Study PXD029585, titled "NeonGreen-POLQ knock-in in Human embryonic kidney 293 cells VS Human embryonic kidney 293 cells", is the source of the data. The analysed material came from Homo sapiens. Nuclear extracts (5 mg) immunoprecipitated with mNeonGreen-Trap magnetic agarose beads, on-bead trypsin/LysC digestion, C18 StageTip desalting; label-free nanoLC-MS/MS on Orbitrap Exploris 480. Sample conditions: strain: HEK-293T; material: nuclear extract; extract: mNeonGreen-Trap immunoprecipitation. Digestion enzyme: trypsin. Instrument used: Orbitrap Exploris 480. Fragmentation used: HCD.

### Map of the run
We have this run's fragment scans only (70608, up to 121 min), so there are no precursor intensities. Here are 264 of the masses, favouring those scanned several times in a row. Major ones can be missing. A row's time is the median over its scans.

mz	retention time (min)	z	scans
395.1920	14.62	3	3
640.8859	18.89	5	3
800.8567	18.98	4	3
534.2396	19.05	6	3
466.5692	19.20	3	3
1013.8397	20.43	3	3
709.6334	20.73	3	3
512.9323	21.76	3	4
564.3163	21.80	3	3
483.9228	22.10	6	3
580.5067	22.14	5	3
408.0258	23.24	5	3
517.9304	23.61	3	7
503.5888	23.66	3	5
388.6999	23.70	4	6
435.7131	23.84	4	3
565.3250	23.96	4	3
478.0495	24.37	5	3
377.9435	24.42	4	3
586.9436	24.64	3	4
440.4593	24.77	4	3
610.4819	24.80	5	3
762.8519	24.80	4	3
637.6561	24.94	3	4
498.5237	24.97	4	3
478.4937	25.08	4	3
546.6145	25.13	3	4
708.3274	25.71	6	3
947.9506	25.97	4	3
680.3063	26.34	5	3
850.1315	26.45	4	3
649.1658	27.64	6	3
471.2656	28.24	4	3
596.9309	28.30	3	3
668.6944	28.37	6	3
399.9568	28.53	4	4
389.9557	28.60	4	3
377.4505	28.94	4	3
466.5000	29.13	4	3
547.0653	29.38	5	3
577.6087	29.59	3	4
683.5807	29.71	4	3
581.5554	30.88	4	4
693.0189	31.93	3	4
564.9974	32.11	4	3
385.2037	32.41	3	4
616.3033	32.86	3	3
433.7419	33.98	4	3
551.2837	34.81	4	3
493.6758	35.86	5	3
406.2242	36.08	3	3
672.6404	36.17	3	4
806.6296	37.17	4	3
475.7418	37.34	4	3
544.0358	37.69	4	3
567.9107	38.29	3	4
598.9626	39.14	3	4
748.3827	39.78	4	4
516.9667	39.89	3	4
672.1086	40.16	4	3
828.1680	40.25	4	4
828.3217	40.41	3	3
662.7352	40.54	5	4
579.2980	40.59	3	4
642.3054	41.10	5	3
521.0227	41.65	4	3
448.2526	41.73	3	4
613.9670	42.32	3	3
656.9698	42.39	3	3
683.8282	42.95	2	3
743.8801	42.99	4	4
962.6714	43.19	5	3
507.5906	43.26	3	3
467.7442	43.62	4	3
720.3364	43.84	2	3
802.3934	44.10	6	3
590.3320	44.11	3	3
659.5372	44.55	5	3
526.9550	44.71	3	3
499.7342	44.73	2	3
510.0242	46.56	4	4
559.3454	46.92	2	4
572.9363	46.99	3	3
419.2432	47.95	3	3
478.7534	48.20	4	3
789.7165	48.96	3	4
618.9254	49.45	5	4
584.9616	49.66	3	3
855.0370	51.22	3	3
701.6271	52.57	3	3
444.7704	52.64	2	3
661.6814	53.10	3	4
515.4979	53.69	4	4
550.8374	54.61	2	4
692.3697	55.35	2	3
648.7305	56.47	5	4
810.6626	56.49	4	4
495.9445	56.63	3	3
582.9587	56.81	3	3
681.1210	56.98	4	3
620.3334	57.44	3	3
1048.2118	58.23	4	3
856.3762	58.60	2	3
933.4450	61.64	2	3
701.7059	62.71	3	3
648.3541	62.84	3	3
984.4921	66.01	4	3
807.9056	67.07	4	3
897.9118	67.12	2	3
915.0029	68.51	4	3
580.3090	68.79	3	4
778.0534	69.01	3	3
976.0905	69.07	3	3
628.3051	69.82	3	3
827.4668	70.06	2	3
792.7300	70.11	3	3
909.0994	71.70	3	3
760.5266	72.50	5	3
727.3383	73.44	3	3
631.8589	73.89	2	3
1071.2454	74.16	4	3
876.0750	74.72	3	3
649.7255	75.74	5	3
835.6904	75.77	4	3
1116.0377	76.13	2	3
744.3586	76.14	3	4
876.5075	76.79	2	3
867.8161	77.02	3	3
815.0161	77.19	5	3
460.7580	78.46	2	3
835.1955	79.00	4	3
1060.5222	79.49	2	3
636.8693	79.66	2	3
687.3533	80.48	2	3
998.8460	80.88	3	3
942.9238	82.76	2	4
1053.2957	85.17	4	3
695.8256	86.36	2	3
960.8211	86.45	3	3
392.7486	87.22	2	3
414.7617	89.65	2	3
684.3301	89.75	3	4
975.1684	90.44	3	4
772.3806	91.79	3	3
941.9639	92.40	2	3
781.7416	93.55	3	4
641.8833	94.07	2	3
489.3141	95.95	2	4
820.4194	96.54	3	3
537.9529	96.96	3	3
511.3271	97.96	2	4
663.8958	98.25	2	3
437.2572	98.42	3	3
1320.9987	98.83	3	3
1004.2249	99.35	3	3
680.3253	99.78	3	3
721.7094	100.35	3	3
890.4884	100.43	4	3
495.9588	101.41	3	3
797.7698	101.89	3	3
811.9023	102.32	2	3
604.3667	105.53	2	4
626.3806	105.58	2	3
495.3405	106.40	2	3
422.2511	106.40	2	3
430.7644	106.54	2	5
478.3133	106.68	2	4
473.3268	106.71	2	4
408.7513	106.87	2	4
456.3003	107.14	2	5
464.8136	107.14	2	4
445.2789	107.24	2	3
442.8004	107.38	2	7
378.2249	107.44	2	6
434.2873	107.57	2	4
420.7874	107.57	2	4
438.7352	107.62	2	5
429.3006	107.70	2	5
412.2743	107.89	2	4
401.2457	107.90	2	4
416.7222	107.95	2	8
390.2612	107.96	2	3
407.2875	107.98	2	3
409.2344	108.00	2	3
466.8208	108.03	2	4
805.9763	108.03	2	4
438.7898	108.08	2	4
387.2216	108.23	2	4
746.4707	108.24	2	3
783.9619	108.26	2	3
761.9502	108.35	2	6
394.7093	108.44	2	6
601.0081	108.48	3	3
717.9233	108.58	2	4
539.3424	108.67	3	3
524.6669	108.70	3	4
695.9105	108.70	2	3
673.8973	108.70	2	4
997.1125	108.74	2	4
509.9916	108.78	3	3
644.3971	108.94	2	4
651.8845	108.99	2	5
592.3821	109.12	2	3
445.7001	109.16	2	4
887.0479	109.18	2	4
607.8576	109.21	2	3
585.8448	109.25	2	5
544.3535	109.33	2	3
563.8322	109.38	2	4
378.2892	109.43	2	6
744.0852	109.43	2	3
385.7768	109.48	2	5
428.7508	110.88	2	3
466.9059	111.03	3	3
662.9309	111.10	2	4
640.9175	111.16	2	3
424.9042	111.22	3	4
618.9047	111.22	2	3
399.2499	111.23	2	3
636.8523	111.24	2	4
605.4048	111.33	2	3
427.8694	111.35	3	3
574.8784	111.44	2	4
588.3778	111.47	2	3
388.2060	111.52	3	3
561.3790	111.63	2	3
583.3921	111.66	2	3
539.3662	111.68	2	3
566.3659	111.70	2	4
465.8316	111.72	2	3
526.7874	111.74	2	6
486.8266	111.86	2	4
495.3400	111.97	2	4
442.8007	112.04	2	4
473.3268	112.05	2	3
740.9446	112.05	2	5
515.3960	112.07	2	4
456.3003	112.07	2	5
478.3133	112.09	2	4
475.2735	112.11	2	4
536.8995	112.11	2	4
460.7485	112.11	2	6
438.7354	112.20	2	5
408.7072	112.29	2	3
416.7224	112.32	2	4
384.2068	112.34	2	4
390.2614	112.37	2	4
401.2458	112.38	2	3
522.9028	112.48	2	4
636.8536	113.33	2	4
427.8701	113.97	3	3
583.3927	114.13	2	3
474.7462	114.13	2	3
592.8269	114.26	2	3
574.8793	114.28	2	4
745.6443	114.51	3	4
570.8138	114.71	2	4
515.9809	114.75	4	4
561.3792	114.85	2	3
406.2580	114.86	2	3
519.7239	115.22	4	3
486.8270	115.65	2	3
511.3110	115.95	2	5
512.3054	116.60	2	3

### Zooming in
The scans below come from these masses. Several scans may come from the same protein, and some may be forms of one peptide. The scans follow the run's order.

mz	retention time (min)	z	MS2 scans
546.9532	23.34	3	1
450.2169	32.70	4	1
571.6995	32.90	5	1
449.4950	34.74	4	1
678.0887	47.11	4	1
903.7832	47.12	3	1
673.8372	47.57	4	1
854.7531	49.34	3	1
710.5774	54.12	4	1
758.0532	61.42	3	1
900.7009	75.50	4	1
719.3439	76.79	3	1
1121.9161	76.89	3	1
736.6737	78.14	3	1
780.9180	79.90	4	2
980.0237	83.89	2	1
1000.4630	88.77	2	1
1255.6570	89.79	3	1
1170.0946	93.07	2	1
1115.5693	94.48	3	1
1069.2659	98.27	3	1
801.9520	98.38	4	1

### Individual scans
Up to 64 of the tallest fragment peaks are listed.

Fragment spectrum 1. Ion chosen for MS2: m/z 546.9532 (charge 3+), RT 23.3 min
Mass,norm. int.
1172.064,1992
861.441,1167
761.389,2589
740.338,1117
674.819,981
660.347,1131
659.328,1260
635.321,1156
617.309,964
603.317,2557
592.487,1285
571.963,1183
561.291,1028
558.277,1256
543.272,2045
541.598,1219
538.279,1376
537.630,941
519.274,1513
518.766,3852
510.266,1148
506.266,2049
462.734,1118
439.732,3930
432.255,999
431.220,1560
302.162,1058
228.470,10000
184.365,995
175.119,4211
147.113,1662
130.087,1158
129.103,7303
Ranking:
1. GRRPPQADASPPYAR (prob. 90%)
Source protein: Zinc finger protein 219 (ZNF219, Q9P2Y4)
Annotated peaks:
175.119 → y1
302.162 → y5^2+
431.220 → b8-17^2+
439.732 → b8^2+
506.266 → y4
518.766 → b10^2+
558.277 → b11-18^2+
603.317 → y5
635.321 → y12^2+
761.389 → y7
861.441 → b8-17

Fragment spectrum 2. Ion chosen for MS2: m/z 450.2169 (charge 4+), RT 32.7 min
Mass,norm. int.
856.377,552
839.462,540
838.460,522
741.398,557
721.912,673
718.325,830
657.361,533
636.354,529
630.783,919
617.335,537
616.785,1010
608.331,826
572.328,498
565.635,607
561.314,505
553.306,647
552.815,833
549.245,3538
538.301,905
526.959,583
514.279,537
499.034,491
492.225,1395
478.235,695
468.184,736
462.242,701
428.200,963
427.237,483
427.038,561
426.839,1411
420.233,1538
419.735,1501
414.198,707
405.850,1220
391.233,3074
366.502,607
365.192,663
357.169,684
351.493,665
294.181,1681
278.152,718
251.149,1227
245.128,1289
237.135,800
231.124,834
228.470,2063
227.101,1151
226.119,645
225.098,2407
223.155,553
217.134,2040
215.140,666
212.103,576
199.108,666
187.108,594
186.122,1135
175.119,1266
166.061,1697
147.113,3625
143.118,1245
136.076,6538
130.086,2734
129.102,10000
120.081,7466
Ranking:
1. SHQEHVHQNYFPFK (prob. 99%)
Source protein: Zinc finger homeobox protein 3 (ZFHX3, Q15911)
Annotated peaks:
120.081 → Imm-F
129.102 → y1-18
130.086 → y1-17
136.076 → Imm-Y
147.113 → y1
217.134 → internal-FP-28
225.098 → b2
237.135 → internal-HV
245.128 → internal-FP
294.181 → y2
365.192 → internal-VHQ
366.502 → b9^3+
391.233 → y3
428.200 → b7^2+
492.225 → b8^2+
538.301 → y4
549.245 → b9^2+
630.783 → b10^2+
718.325 → b6

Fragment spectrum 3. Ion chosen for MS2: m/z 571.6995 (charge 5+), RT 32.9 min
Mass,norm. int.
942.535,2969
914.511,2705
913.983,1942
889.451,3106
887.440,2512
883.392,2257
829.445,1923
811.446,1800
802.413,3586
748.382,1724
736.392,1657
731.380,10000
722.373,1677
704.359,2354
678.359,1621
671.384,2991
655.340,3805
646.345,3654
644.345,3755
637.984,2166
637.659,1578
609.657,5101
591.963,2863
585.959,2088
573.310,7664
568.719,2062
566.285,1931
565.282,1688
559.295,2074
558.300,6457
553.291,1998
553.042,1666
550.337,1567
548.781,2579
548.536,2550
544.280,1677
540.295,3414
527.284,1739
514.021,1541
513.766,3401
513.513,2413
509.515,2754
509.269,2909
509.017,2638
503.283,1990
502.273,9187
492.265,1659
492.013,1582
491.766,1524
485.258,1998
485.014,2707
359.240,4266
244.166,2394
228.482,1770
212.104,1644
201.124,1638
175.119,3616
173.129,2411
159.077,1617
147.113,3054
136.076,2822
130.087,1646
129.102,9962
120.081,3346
Ranking:
1. GRSLGSLASLHPRPGEGPGHSASAAGAQAR via the M+2 peak (prob. 90%)
Source protein: Zinc finger protein 219 (ZNF219, Q9P2Y4)
Annotated peaks:
159.077 → internal-AS
173.129 → internal-SL-28
175.119 → y1
201.124 → internal-SL
212.104 → internal-GPG
502.273 → y5
540.295 → b11^2+
558.300 → b6
573.310 → y6
591.963 → y19^3+
609.657 → b19^3+
637.659 → y20^3+
644.345 → y7
655.340 → b20^3+
671.384 → b7
704.359 → y22^3+
731.380 → y8
802.413 → y9
811.446 → b9-18
829.445 → b9
887.440 → y19^2+
889.451 → y10
913.983 → b19^2+
942.535 → b10

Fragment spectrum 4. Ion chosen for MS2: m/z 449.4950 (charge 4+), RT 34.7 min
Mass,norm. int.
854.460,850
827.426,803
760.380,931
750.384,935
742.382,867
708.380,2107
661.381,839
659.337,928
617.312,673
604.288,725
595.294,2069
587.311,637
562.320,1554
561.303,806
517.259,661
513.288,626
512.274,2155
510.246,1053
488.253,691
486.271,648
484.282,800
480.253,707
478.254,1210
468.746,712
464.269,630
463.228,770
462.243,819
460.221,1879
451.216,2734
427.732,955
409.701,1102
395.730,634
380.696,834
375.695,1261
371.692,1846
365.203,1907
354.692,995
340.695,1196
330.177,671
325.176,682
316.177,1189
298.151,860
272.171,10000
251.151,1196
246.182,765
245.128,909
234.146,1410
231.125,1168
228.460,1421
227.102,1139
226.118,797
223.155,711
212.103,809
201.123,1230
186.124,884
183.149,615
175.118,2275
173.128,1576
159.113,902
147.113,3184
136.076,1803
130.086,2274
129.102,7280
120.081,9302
Ranking:
1. LSVRDHIFSQQHISK (prob. 99%)
Source protein: Zinc finger homeobox protein 3 (ZFHX3, Q15911)
Annotated peaks:
120.081 → Imm-F
129.102 → y1-18
130.086 → y1-17
147.113 → y1
173.128 → a2
201.123 → b2
234.146 → y2
354.692 → b6^2+
484.282 → y4
561.303 → y14^3+
708.380 → b6
827.426 → y7

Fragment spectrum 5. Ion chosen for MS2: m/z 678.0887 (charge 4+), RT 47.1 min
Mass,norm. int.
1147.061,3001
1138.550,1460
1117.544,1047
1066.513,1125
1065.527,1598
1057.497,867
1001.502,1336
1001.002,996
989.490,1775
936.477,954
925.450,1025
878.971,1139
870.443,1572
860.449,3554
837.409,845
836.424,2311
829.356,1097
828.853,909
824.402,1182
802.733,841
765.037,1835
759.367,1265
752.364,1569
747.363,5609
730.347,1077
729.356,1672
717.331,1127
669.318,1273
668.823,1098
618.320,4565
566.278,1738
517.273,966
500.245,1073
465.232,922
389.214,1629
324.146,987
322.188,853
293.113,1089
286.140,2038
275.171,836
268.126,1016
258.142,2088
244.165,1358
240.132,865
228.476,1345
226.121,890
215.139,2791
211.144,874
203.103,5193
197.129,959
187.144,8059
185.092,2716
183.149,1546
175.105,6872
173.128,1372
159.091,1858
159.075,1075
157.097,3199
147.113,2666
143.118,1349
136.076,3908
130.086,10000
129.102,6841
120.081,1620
Ranking:
1. TTTIYEEDKRNLQQELETQNQK (prob. 99%)
Source protein: Kinesin-like protein KIF23 (KIF23, Q02241)
Annotated peaks:
129.102 → y1-18
130.086 → y1-17
136.076 → Imm-Y
147.113 → y1
175.105 → a2
185.092 → b2-18
187.144 → internal-TI-28
197.129 → internal-TI-18
203.103 → b2
215.139 → internal-TI
258.142 → y2-17
275.171 → y2
286.140 → b3-18
293.113 → internal-YE
389.214 → y3
500.245 → y4-17
517.273 → y4
618.320 → y5
729.356 → y6-18
747.363 → y6
765.037 → y18^3+
802.733 → y19^3+
836.424 → y20^3+
860.449 → y7
878.971 → y14^2+
925.450 → b15^2+
936.477 → y15^2+
989.490 → y8
1001.002 → y16^2+
1001.502 → y16^2+ M+1
1065.527 → y17^2+
1117.544 → y9
1138.550 → y18-17^2+
1147.061 → y18^2+

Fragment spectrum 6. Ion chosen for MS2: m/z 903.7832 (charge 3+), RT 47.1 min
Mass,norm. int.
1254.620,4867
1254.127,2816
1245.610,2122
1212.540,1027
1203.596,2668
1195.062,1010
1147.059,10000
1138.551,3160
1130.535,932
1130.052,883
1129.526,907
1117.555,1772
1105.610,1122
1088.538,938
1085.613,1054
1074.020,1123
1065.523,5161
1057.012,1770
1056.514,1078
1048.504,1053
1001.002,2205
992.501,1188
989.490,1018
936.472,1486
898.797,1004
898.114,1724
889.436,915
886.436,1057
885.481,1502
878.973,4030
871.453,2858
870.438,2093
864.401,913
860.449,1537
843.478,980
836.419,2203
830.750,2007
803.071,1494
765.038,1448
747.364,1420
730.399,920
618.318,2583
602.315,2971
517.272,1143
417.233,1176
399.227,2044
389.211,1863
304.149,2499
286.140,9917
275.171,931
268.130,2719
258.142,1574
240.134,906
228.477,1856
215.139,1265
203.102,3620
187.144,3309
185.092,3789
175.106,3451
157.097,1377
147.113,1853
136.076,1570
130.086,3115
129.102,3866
The same neutral mass as scan 5, in a different charge state and at about the same time. Recurring here: that scan's y8, y9, y14^2+, y15^2+, y16^2+, y17^2+, y18^2+ and y20^3+.
Ranking:
1. TTTIYEEDKRNLQQELETQNQK (prob. 99%)
Source protein: Kinesin-like protein KIF23 (KIF23, Q02241)
Annotated peaks:
129.102 → y1-18
130.086 → y1-17
136.076 → Imm-Y
147.113 → y1
175.106 → a2
185.092 → b2-18
187.144 → internal-TI-28
203.102 → b2
215.139 → internal-TI
258.142 → y2-17
275.171 → y2
286.140 → b3-18
304.149 → b3
389.211 → y3
399.227 → b4-18
417.233 → b4
517.272 → y4
618.318 → y5
747.364 → y6
836.419 → y20^3+
860.449 → y7
878.973 → y14^2+
898.114 → prec-17^3+
936.472 → y15^2+
989.490 → y8
992.501 → y16-17^2+
1001.002 → y16^2+
1056.514 → y17-18^2+
1057.012 → y17-17^2+
1065.523 → y17^2+
1117.555 → y9
1138.551 → y18-17^2+
1147.059 → y18^2+
1203.596 → y19^2+
1245.610 → y10
1254.127 → y20^2+
1254.620 → y20^2+ M+1

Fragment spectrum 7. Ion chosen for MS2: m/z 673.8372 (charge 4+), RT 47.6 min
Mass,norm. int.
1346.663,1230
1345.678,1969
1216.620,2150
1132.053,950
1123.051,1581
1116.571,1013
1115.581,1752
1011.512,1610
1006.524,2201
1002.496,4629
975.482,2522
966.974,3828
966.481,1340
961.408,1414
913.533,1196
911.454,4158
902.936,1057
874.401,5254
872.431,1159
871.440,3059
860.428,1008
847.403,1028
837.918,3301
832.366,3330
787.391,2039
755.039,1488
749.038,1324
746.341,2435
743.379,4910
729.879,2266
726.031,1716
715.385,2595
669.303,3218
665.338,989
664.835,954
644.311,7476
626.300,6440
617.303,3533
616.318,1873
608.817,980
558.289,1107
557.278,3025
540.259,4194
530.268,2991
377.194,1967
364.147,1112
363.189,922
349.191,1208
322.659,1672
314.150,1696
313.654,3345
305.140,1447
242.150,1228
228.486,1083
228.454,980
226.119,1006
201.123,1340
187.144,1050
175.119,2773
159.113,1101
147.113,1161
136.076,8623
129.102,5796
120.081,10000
Ranking:
1. TRGGGQSVQFTDIETLKQESPNGSR (prob. 99%)
Source protein: Kinesin-like protein KIF23 (KIF23, Q02241)
Annotated peaks:
120.081 → Imm-F
175.119 → y1
313.654 → b7-18^2+
314.150 → b7-17^2+
322.659 → b7^2+
363.189 → b8-18^2+
364.147 → internal-FTD
530.268 → y5
557.278 → b6
558.289 → y10^2+
608.817 → y11^2+
616.318 → a7
617.303 → y6
626.300 → b7-18
644.311 → b7
665.338 → b13-18^2+
715.385 → a8
729.879 → y13^2+
743.379 → b8
746.341 → y7
787.391 → y14^2+
837.918 → y15^2+
871.440 → b9
874.401 → y8
902.936 → y16-17^2+
911.454 → y16^2+
966.481 → y17-18^2+
966.974 → y17-17^2+
975.482 → y17^2+
1002.496 → y9
1115.581 → y10
1216.620 → y11
1345.678 → y12
1346.663 → prec^2+

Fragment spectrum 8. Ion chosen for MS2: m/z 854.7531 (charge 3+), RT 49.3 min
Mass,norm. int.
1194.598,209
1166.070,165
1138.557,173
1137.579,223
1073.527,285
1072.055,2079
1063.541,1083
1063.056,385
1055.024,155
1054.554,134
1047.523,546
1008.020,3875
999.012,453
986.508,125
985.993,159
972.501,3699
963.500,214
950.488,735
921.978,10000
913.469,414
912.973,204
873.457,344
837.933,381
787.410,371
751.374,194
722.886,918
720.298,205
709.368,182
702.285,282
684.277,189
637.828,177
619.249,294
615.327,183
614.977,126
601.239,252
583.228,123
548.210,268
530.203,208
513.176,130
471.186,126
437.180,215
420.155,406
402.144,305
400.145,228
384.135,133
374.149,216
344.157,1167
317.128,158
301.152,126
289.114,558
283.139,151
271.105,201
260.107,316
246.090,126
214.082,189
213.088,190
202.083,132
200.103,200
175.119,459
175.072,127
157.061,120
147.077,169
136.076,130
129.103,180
Ranking:
1. SSGGMQATPATEGLARPQAPSSSAFR (prob. 99%)
Source protein: Zinc finger protein 219 (ZNF219, Q9P2Y4)
Annotated peaks:
147.077 → a2
157.061 → b2-18
175.072 → b2
175.119 → y1
200.103 → internal-QA
202.083 → internal-SGG
214.082 → b3-18
246.090 → internal-GGM
260.107 → internal-MQ
271.105 → b4-18
283.139 → internal-QAT-18
289.114 → b4
301.152 → internal-QAT
317.128 → internal-GMQ
374.149 → internal-GGMQ
402.144 → b5-18
420.155 → b5
530.203 → b6-18
548.210 → b6
601.239 → b7-18
619.249 → b7
637.828 → y12^2+
702.285 → b8-18
720.298 → b8
722.886 → y14^2+
751.374 → y7
787.410 → y15^2+
837.933 → y16^2+
873.457 → y17^2+
912.973 → y18-18^2+
913.469 → y18-17^2+
921.978 → y18^2+
963.500 → y19-18^2+
972.501 → y19^2+
999.012 → y20-18^2+
1008.020 → y20^2+
1047.523 → y10
1063.541 → y21-17^2+
1072.055 → y21^2+
1137.579 → y22^2+
1166.070 → y23^2+
1194.598 → y24^2+

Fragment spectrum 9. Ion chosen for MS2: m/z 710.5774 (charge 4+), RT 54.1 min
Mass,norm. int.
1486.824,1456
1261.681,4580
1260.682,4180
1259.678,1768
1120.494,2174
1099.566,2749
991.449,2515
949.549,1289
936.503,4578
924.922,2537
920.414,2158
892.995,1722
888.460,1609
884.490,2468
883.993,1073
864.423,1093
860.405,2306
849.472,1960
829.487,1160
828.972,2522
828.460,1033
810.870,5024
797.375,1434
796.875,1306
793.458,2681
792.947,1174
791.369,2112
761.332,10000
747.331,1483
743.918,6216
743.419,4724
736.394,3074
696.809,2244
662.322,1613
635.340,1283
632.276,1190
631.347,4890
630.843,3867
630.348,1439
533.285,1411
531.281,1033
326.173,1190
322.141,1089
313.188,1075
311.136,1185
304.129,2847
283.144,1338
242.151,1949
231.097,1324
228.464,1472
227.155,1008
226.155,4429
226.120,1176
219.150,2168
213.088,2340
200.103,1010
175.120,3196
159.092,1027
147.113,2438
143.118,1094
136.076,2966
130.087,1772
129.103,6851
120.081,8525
Ranking:
1. RHRAEEPEEEEEVVEAEEETWAR (prob. 90%)
Source protein: Zinc finger protein 219 (ZNF219, Q9P2Y4)
Annotated peaks:
159.092 → Imm-W
175.120 → y1
533.285 → y4
662.322 → y5
696.809 → b11^2+
761.332 → b12^2+
791.369 → y6
810.870 → b13^2+
860.405 → b14^2+
920.414 → y7
924.922 → b15^2+
991.449 → y8
1120.494 → y9

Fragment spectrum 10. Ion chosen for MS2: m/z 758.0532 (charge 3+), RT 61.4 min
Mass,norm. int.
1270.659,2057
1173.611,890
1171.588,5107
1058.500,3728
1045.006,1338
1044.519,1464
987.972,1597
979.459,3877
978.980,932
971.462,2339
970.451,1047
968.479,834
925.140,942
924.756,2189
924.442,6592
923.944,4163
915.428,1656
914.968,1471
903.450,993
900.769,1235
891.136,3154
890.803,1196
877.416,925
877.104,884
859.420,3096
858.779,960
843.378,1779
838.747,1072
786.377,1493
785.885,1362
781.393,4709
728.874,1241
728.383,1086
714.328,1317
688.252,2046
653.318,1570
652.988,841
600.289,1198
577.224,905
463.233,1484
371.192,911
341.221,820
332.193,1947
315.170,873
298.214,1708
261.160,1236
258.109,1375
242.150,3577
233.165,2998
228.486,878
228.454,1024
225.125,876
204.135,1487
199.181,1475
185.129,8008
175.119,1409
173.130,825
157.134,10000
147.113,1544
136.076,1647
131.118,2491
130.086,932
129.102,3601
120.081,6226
Ranking:
1. ALLQEFDNAVLSKENHMQGK (prob. 99%)
Source protein: Kinesin-like protein KIF23 (KIF23, Q02241)
Annotated peaks:
120.081 → Imm-F
129.102 → y1-18
130.086 → y1-17
147.113 → y1
157.134 → a2
185.129 → b2
204.135 → y2
242.150 → internal-LQ
258.109 → internal-QE
298.214 → b3
315.170 → y3-17
332.193 → y3
371.192 → internal-LQE
463.233 → y4
600.289 → y5
785.885 → y14^2+
843.378 → y7
859.420 → y15^2+
915.428 → y16-17^2+
923.944 → y16^2+
924.442 → y16^2+ M+1
979.459 → y17-17^2+
987.972 → y17^2+
1044.519 → y18^2+
1058.500 → y9
1171.588 → y10
1270.659 → y11

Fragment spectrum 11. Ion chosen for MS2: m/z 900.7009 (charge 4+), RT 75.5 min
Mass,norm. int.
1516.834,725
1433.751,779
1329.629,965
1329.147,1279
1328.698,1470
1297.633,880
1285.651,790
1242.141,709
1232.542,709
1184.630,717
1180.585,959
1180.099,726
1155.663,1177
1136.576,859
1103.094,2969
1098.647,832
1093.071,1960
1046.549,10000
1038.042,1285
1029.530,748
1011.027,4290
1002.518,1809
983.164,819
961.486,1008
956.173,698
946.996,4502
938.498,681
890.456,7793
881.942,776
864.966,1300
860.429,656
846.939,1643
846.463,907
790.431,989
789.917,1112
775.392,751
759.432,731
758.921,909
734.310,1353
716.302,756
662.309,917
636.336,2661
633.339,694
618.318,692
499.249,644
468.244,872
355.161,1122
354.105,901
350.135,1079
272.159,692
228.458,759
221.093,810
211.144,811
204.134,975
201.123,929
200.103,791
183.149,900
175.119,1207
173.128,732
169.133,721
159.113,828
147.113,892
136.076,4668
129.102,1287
Ranking:
1. SVS(+79.97)PSPVPLSSNYIAQISNGQQLMSQPQLHRR (prob. 65%)
2. SVSPS(+79.97)PVPLSSNYIAQISNGQQLMSQPQLHRR (prob. 15%)
3. S(+79.97)VSPSPVPLSSNYIAQISNGQQLMSQPQLHRR (prob. 10%)
These differ only in where the modification sits.
Source protein: Kinesin-like protein KIF23 (KIF23, Q02241)
Annotated peaks, assuming the first:
136.076 → Imm-Y
159.113 → a2
173.128 → internal-LS-28
175.119 → y1
183.149 → internal-PL-28
200.103 → internal-AQ
201.123 → internal-LS
211.144 → internal-PL
354.105 → b3
499.249 → internal-PLSSN
633.339 → y10^2+
636.336 → b7-98
716.302 → b7-18
734.310 → b7
789.917 → y13^2+
846.463 → b9-98
846.939 → y14^2+
881.942 → y15-17^2+
890.456 → y15^2+
938.498 → y16-17^2+
946.996 → y16^2+
956.173 → y25^3+
1002.518 → y17-17^2+
1011.027 → y17^2+
1038.042 → y18-17^2+
1046.549 → y18^2+
1103.094 → y19^2+
1184.630 → y20^2+
1232.542 → b12
1297.633 → b13-98
1328.698 → y23^2+
1433.751 → y25^2+

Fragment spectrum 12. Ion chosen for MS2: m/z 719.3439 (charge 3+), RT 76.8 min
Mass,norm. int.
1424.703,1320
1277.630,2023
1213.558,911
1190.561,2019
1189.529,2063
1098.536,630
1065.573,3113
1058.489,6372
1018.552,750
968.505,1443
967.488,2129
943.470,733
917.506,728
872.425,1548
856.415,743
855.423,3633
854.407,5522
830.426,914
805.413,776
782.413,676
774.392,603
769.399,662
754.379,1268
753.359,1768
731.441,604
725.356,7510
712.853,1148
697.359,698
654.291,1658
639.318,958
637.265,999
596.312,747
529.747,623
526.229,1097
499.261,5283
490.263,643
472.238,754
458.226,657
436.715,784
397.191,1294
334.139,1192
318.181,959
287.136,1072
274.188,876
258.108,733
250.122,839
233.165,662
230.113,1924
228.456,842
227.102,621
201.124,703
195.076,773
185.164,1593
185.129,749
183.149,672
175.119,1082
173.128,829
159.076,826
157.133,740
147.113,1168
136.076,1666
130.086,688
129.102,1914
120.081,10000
Ranking:
1. RQVDPEFADMITVQEFCK (prob. 99%)
Source protein: Kinesin-like protein KIF23 (KIF23, Q02241)
Annotated peaks:
120.081 → Imm-F
129.102 → y1-18
130.086 → y1-17
147.113 → y1
173.128 → internal-TV-28
201.124 → internal-TV
227.102 → internal-PE
250.122 → y2
258.108 → internal-QE
334.139 → internal-FAD
397.191 → y3
436.715 → b7^2+
458.226 → internal-TVQE
472.238 → b8^2+
499.261 → b4
526.229 → y4
529.747 → b9^2+
596.312 → b5
637.265 → y5-17
654.291 → y5
697.359 → a6
725.356 → b6
753.359 → y6
854.407 → y7
872.425 → b7
943.470 → b8
967.488 → y8
1058.489 → b9
1098.536 → y9
1189.529 → b10
1213.558 → y10
Probably mixed in: TQGFLALFSGDTGEIKSEVR [z=3] - y1 175.119, b2 230.113, y2 274.188, b3 287.136, y4 490.263, y6 731.441, y8 917.506, y9 1018.552, y12 1277.630, y13 1424.703

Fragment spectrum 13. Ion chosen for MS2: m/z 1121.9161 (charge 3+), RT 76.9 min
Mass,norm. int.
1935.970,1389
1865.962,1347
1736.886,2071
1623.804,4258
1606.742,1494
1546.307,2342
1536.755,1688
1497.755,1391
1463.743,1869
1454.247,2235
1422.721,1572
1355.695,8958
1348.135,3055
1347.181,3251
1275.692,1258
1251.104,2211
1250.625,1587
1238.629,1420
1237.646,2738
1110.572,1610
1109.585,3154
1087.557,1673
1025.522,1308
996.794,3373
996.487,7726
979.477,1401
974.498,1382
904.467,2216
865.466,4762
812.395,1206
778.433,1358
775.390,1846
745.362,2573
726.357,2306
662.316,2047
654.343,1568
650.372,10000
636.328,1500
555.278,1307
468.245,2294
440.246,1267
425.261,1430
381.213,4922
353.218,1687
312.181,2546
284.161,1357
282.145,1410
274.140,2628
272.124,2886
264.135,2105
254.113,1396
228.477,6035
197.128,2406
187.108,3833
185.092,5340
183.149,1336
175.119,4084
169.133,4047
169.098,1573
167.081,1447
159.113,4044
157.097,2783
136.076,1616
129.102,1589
Ranking:
1. SVSPSPVPLSSNYIAQISNGQQLMSQPQLHR (prob. 90%)
Source protein: Kinesin-like protein KIF23 (KIF23, Q02241)
Annotated peaks:
136.076 → Imm-Y
157.097 → internal-SP-28
159.113 → a2
167.081 → internal-SP-18
169.098 → b2-18
169.133 → internal-PV-28
175.119 → y1
185.092 → internal-SP
187.108 → b2
197.128 → internal-PV
254.113 → internal-SPS-18
264.135 → internal-PSP-18
272.124 → internal-SPS
274.140 → b3
282.145 → internal-PSP
284.161 → internal-VSP
312.181 → y2
381.213 → y6-17^2+
425.261 → y3
555.278 → b6
636.328 → b7-18
650.372 → y5
654.343 → b7
662.316 → internal-PLSSNY
778.433 → y6
812.395 → y14^2+
865.466 → y7
979.477 → y8-17
996.487 → y8
1109.585 → y9
1237.646 → y10
1250.625 → y22^2+
1347.181 → y24-17^2+
1355.695 → y24^2+
1422.721 → y12
1536.755 → y13
1623.804 → y14
1736.886 → y15
1935.970 → y17

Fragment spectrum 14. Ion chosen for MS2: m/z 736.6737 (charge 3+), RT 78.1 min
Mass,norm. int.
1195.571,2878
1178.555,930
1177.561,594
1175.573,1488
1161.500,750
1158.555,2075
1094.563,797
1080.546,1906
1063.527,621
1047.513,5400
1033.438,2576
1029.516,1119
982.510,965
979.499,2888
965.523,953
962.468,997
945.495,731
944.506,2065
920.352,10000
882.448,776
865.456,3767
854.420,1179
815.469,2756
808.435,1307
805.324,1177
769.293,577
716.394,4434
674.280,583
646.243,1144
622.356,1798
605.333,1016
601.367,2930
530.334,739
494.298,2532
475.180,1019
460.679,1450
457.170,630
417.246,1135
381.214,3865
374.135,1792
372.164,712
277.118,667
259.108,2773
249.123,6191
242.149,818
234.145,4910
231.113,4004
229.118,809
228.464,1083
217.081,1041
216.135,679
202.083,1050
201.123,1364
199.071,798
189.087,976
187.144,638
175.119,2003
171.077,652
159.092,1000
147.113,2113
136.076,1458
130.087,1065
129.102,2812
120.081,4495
Ranking:
1. SNDRNSMDIQCEVDALLER (prob. 99%)
Source protein: Kinesin-like protein KIF23 (KIF23, Q02241)
Annotated peaks:
175.119 → y1
202.083 → b2
417.246 → y3
460.679 → b8^2+
530.334 → y4
601.367 → y5
674.280 → b6
716.394 → y6
805.324 → b7
815.469 → y7
920.352 → b8
944.506 → y8
1029.516 → y9-18
1033.438 → b9
1047.513 → y9
1158.555 → y10-17
1161.500 → b10
1175.573 → y10
Probably mixed in: EFDTNGWQLFSK [z=2] - y1 147.113, y2 234.145, b2 277.118, y3 381.214, y4 494.298, y5 622.356, y6 808.435, y7 865.456, y8 979.499, y9 1080.546, y10 1195.571

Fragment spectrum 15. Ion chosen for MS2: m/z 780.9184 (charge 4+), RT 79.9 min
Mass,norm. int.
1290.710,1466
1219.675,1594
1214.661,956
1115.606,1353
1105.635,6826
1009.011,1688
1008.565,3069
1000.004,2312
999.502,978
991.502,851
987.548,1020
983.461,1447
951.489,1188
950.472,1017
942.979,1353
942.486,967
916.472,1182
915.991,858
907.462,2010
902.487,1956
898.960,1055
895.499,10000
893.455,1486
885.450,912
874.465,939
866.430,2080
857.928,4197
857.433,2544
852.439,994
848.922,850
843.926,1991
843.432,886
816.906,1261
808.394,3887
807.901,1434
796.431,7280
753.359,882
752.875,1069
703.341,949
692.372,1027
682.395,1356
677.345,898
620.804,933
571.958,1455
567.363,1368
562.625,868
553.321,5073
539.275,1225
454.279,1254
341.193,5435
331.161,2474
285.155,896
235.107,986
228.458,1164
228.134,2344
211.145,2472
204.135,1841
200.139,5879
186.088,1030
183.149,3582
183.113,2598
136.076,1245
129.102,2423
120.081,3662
Ranking:
1. QVFGTHTTQKELFDVVANPLVNDLIHGK (prob. 99%)
Source protein: Kinesin-like protein KIF23 (KIF23, Q02241)
Annotated peaks:
120.081 → Imm-F
129.102 → y1-18
183.149 → internal-PL-28
186.088 → internal-AN
200.139 → a2
204.135 → y2
211.145 → internal-PL
228.134 → b2
285.155 → internal-VAN
331.161 → internal-TTQ
341.193 → y3
454.279 → y4
553.321 → y10^2+
567.363 → y5
620.804 → b11-17^2+
677.345 → b12-17^2+
682.395 → y6
753.359 → b7-18
796.431 → y7
807.901 → b14-18^2+
808.394 → b14-17^2+
816.906 → b14^2+
857.433 → b15-18^2+
857.928 → b15-17^2+
866.430 → b15^2+
895.499 → y8
907.462 → b16-17^2+
942.486 → b17-18^2+
942.979 → b17-17^2+
951.489 → b17^2+
983.461 → b9-17
999.502 → b18-18^2+
1000.004 → b18-17^2+
1105.635 → y10
1219.675 → y11
1290.710 → y12

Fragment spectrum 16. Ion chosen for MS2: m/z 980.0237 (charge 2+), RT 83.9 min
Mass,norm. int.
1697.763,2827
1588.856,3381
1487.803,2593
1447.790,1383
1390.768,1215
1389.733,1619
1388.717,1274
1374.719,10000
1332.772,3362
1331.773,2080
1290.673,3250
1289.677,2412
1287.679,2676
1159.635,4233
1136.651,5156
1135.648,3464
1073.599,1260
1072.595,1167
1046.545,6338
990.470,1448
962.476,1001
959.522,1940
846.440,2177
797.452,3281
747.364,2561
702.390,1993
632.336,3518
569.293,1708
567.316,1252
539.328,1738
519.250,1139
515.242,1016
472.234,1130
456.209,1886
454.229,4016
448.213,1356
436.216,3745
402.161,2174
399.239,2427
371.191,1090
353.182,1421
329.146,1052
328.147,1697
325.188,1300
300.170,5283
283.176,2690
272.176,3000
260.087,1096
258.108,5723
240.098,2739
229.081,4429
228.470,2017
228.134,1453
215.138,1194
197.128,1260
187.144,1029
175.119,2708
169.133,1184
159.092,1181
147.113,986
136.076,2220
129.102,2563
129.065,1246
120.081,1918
Ranking:
1. EQITISQLSLVDLAGSER (prob. 99%)
Source protein: Kinesin-like protein KIF23 (KIF23, Q02241)
Annotated peaks:
129.065 → internal-AG
175.119 → y1
187.144 → internal-IT-28
197.128 → internal-IT-18
215.138 → internal-IT
240.098 → b2-18
258.108 → b2
353.182 → b3-18
371.191 → b3
448.213 → y4
454.229 → b4-18
472.234 → b4
519.250 → y5
567.316 → b5-18
632.336 → y6
747.364 → y7
846.440 → y8
959.522 → y9
1046.545 → y10
1159.635 → y11
1287.679 → y12
1374.719 → y13
1487.803 → y14
1588.856 → y15
Probably mixed in: WLVIDPVPAAVPTQVAGPK [z=2] - y1 147.113, b2 300.170, b3 399.239, y8 797.452, y12 1135.648, y14 1331.773

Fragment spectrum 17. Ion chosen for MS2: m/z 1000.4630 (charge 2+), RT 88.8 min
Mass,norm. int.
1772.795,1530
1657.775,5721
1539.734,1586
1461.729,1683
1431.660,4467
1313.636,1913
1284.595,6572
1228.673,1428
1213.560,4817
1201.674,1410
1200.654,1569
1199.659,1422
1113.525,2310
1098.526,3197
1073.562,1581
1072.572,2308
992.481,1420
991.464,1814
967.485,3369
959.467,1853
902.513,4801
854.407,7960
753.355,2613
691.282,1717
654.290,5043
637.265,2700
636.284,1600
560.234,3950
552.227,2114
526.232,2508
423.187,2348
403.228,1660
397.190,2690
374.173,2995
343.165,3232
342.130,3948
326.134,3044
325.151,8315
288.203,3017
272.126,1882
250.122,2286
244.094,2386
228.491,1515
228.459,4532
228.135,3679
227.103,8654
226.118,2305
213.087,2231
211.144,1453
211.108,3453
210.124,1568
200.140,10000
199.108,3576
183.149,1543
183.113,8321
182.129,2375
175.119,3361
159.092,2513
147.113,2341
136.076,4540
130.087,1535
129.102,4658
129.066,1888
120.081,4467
Compared with scan 12, the neutral mass is about 156.10 Da lighter. The peaks in common include that scan's y3, y4, y5, y6, y7, y8, y9 and y10. Shifted by that mass: scan 12's b4 to 343.165 (b3 here).
Ranking:
1. QVDPEFADMITVQEFCK (prob. 99%)
Source protein: Kinesin-like protein KIF23 (KIF23, Q02241)
Annotated peaks:
120.081 → Imm-F
129.102 → y1-18
130.087 → y1-17
147.113 → y1
199.108 → internal-PE-28
200.140 → a2
210.124 → b2-18
211.108 → b2-17
213.087 → internal-DP
227.103 → internal-PE
228.135 → b2
250.122 → y2
325.151 → b3-18
326.134 → b3-17
342.130 → internal-DPE
343.165 → b3
374.173 → internal-PEF
397.190 → y3
423.187 → b4-17
526.232 → y4
552.227 → b5-17
560.234 → internal-PEFAD
636.284 → y5-18
637.265 → y5-17
654.290 → y5
753.355 → y6
854.407 → y7
967.485 → y8
991.464 → prec-18^2+
1098.526 → y9
1213.560 → y10
1284.595 → y11
1431.660 → y12
1657.775 → y14
1772.795 → y15

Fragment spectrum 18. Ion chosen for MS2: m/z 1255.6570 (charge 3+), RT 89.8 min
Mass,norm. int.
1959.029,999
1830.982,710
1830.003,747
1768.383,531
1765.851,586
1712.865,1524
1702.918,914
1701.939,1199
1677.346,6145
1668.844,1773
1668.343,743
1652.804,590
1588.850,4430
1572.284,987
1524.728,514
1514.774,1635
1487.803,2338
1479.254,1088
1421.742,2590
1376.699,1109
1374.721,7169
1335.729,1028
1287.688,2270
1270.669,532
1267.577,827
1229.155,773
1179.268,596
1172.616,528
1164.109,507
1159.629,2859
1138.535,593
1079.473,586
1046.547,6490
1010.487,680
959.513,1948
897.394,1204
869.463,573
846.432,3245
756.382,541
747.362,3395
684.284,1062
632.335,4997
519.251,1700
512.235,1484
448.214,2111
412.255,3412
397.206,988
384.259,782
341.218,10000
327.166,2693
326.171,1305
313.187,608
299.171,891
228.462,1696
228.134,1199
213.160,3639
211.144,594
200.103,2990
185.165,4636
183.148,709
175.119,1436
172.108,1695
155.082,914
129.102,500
Relative to scan 16, this peptide measures about 1805.92 Da heavier. Shared peaks include that scan's y8, y9, y10, y11, y12, y13, y14 and y15.
Ranking:
1. LVQAPLDADGDNVLQEKEQITISQLSLVDLAGSER (prob. 99%)
Source protein: Kinesin-like protein KIF23 (KIF23, Q02241)
Annotated peaks:
172.108 → internal-QA-28
175.119 → y1
183.148 → internal-PL-28
185.165 → a2
200.103 → internal-QA
211.144 → internal-PL
213.160 → b2
228.134 → internal-VQ
299.171 → internal-VQA
326.171 → internal-PLD
341.218 → b3
384.259 → a4
397.206 → internal-APLD
412.255 → b4
448.214 → y4
512.235 → internal-PLDAD
519.251 → y5
632.335 → y6
747.362 → y7
846.432 → y8
959.513 → y9
1046.547 → y10
1159.629 → y11
1164.109 → y21-17^2+
1172.616 → y21^2+
1229.155 → y22^2+
1270.669 → y12-17
1287.688 → y12
1374.721 → y13
1479.254 → y27^2+
1487.803 → y14
1514.774 → y28^2+
1572.284 → y29^2+
1588.850 → y15
1668.343 → y31-18^2+
1668.844 → y31-17^2+
1677.346 → y31^2+
1701.939 → y16
1712.865 → y32^2+
1768.383 → y33-17^2+
1830.003 → y17
1959.029 → y18

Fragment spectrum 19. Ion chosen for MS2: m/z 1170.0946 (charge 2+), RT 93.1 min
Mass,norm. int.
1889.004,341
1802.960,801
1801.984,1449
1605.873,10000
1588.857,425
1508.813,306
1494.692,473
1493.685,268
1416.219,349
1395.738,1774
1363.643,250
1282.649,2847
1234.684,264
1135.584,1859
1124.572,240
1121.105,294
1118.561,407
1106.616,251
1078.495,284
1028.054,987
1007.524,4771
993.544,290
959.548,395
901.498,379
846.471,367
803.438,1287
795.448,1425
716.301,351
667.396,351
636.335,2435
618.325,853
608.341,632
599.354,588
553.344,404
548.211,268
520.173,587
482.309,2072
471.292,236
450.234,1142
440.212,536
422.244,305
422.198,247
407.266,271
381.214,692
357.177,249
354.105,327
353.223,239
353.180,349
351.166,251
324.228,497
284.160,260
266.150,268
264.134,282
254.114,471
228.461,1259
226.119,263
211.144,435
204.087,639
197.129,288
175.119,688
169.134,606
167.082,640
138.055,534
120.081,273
Ranking:
1. SVS(+79.97)PSPVPLLFQPDQNAPPIR (prob. 95%)
Source protein: a variant or close relative of Kinesin-like protein KIF23 (KIF23, Q02241)
Annotated peaks:
120.081 → Imm-F
169.134 → internal-PV-28
175.119 → y1
197.129 → internal-PV
211.144 → internal-PL
226.119 → internal-QP
266.150 → internal-APP
284.160 → internal-SPV
324.228 → internal-PLL
353.180 → b4-98
354.105 → b3
381.214 → internal-PSPV
407.266 → internal-PVPL
440.212 → b5-98
482.309 → y4
520.173 → b5-18
553.344 → y5
599.354 → internal-PLLFQ
636.335 → b7-98
667.396 → y6
716.301 → b7-18
795.448 → y7
803.438 → y14^2+
846.471 → b9-98
901.498 → y16^2+
959.548 → b10-98
993.544 → y18^2+
1007.524 → y9
1028.054 → y19-98^2+
1106.616 → b11-98
1118.561 → y10-17
1121.105 → prec-98^2+
1135.584 → y10
1234.684 → b12-98
1282.649 → y11
1395.738 → y12
1508.813 → y13
1588.857 → y14-17
1605.873 → y14
1801.984 → y16
1889.004 → y17

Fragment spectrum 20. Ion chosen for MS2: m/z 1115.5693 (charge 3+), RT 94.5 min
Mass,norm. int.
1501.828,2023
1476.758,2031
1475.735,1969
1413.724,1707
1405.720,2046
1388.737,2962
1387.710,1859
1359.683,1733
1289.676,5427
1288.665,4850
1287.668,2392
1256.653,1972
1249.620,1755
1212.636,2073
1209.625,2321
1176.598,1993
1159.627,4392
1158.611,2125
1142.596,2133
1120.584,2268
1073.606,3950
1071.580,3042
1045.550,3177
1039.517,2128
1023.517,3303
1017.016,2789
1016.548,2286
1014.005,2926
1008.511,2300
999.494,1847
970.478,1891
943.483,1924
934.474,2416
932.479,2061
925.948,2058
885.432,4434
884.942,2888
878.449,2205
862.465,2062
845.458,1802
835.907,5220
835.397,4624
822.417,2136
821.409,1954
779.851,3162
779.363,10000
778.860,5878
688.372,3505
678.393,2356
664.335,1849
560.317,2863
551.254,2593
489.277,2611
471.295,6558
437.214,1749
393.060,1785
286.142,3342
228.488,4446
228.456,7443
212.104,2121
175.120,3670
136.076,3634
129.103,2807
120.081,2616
Ranking:
1. HLGLGSLPSPAEAELYQYYLAQNMNLPNLK (prob. 60%)
Source protein: Zinc finger homeobox protein 3 (ZFHX3, Q15911), if the peptide is right
Annotated peaks:
129.103 → y1-18
136.076 → Imm-Y
471.295 → y4
678.393 → b7
862.465 → b9
1071.580 → y9
1142.596 → y10
1159.627 → b12
1212.636 → b13-18
1249.620 → b23-18^2+
1359.683 → b14

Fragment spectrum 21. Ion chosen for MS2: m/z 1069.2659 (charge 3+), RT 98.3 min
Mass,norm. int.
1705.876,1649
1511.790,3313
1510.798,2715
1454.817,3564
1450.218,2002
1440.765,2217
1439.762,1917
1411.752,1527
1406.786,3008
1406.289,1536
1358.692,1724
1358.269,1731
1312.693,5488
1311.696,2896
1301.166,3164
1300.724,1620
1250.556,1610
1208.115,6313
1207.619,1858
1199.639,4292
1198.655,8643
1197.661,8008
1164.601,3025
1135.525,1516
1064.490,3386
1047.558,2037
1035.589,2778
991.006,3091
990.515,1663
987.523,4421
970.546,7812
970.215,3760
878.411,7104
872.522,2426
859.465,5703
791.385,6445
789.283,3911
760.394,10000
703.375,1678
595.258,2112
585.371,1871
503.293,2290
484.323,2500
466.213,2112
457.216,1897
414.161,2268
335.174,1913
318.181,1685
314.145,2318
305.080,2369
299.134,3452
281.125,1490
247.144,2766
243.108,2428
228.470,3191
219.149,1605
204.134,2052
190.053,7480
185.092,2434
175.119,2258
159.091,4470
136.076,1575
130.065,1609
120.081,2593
Ranking:
1. APQPPDLGLLAYEPLGPALLLAPAPTPAERR via the M+1 peak (prob. 60%)
Source protein: Zinc finger protein 219 (ZNF219, Q9P2Y4), if the peptide is right
Annotated peaks:
136.076 → Imm-Y
175.119 → y1
970.215 → y28^3+
970.546 → y28^3+ M+1
1047.558 → y10-18
1406.289 → y27^2+
1406.786 → y27^2+ M+1
1454.817 → y28^2+

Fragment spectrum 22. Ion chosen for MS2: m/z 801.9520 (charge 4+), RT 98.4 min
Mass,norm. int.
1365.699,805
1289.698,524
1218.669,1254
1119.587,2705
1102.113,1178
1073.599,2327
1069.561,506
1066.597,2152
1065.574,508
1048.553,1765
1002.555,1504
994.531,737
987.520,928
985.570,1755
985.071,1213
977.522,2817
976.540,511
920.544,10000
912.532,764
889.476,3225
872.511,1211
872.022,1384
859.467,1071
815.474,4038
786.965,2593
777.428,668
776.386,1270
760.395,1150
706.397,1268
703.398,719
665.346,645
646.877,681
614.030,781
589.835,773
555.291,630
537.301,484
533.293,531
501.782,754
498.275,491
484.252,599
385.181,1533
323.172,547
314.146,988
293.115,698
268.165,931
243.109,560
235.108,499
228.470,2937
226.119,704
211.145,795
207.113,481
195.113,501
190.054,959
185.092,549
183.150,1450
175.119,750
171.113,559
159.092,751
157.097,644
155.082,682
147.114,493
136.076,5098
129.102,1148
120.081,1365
Ranking:
1. APQPPDLGLLAYEPLGPALLLAPAPTPAERR (prob. 90%)
Source protein: Zinc finger protein 219 (ZNF219, Q9P2Y4)
Annotated peaks:
136.076 → Imm-Y
155.082 → internal-GP
171.113 → internal-LG
175.119 → y1
183.150 → internal-PL-28
195.113 → internal-PP
207.113 → internal-AY-28
211.145 → internal-PL
226.119 → internal-PQ
235.108 → internal-AY
268.165 → internal-PLG
293.115 → internal-YE
323.172 → internal-PQP
533.293 → y10^2+
589.835 → y11^2+
614.030 → y18^3+
776.386 → b8
786.965 → y15^2+
815.474 → y16^2+
872.022 → y17^2+
889.476 → b9
920.544 → y18^2+
976.540 → y9-18
977.522 → y9-17
985.071 → y19^2+
985.570 → y19^2+ M+1
1002.555 → b10
1048.553 → y10-17
1065.574 → y10
1066.597 → y20^2+
1073.599 → b11
1102.113 → y21^2+
1365.699 → b13

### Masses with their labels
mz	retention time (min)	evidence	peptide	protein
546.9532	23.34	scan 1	GRRPPQADASPPYAR	ZNF219
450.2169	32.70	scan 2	SHQEHVHQNYFPFK	ZFHX3
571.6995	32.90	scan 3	GRSLGSLASLHPRPGEGPGHSASAAGAQAR via the M+2 peak	ZNF219
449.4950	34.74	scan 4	LSVRDHIFSQQHISK	ZFHX3
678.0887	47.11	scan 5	TTTIYEEDKRNLQQELETQNQK	KIF23
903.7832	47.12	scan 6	TTTIYEEDKRNLQQELETQNQK	KIF23
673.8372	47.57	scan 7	TRGGGQSVQFTDIETLKQESPNGSR	KIF23
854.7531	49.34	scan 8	SSGGMQATPATEGLARPQAPSSSAFR	ZNF219
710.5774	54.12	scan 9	RHRAEEPEEEEEVVEAEEETWAR	ZNF219
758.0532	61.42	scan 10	ALLQEFDNAVLSKENHMQGK	KIF23
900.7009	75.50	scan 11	SVS(+79.97)PSPVPLSSNYIAQISNGQQLMSQPQLHRR (site uncertain)	KIF23
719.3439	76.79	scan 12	RQVDPEFADMITVQEFCK	KIF23
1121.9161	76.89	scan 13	SVSPSPVPLSSNYIAQISNGQQLMSQPQLHR	KIF23
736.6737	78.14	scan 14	SNDRNSMDIQCEVDALLER	KIF23
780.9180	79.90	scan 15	QVFGTHTTQKELFDVVANPLVNDLIHGK	KIF23
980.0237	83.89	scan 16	EQITISQLSLVDLAGSER	KIF23
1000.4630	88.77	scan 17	QVDPEFADMITVQEFCK	KIF23
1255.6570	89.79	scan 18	LVQAPLDADGDNVLQEKEQITISQLSLVDLAGSER	KIF23
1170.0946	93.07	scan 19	SVS(+79.97)PSPVPLLFQPDQNAPPIR	a variant or close relative of KIF23
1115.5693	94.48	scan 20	HLGLGSLPSPAEAELYQYYLAQNMNLPNLK (uncertain)	ZFHX3, if the peptide is right
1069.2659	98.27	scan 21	APQPPDLGLLAYEPLGPALLLAPAPTPAERR via the M+1 peak (uncertain)	ZNF219, if the peptide is right
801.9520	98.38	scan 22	APQPPDLGLLAYEPLGPALLLAPAPTPAERR	ZNF219

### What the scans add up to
- Scans 1, 3, 8, 9 and 22: 5 peptides of Zinc finger protein 219 (ZNF219, Q9P2Y4). These scans cover residues 139-164, 343-373, 420-472 and 675-689 of its 722 residues. Scan 21 may belong here too.
- Scans 2 and 4: 2 peptides of Zinc finger homeobox protein 3 (ZFHX3, Q15911). These scans cover residues 2000-2013 and 3037-3051 of its 3703 residues. Scan 20 may belong here too.
- Scans 5, 6, 7, 10, 11, 12, 13, 14, 15, 16, 17, 18 and 19: 12 peptides of Kinesin-like protein KIF23 (KIF23, Q02241) or of its close relatives.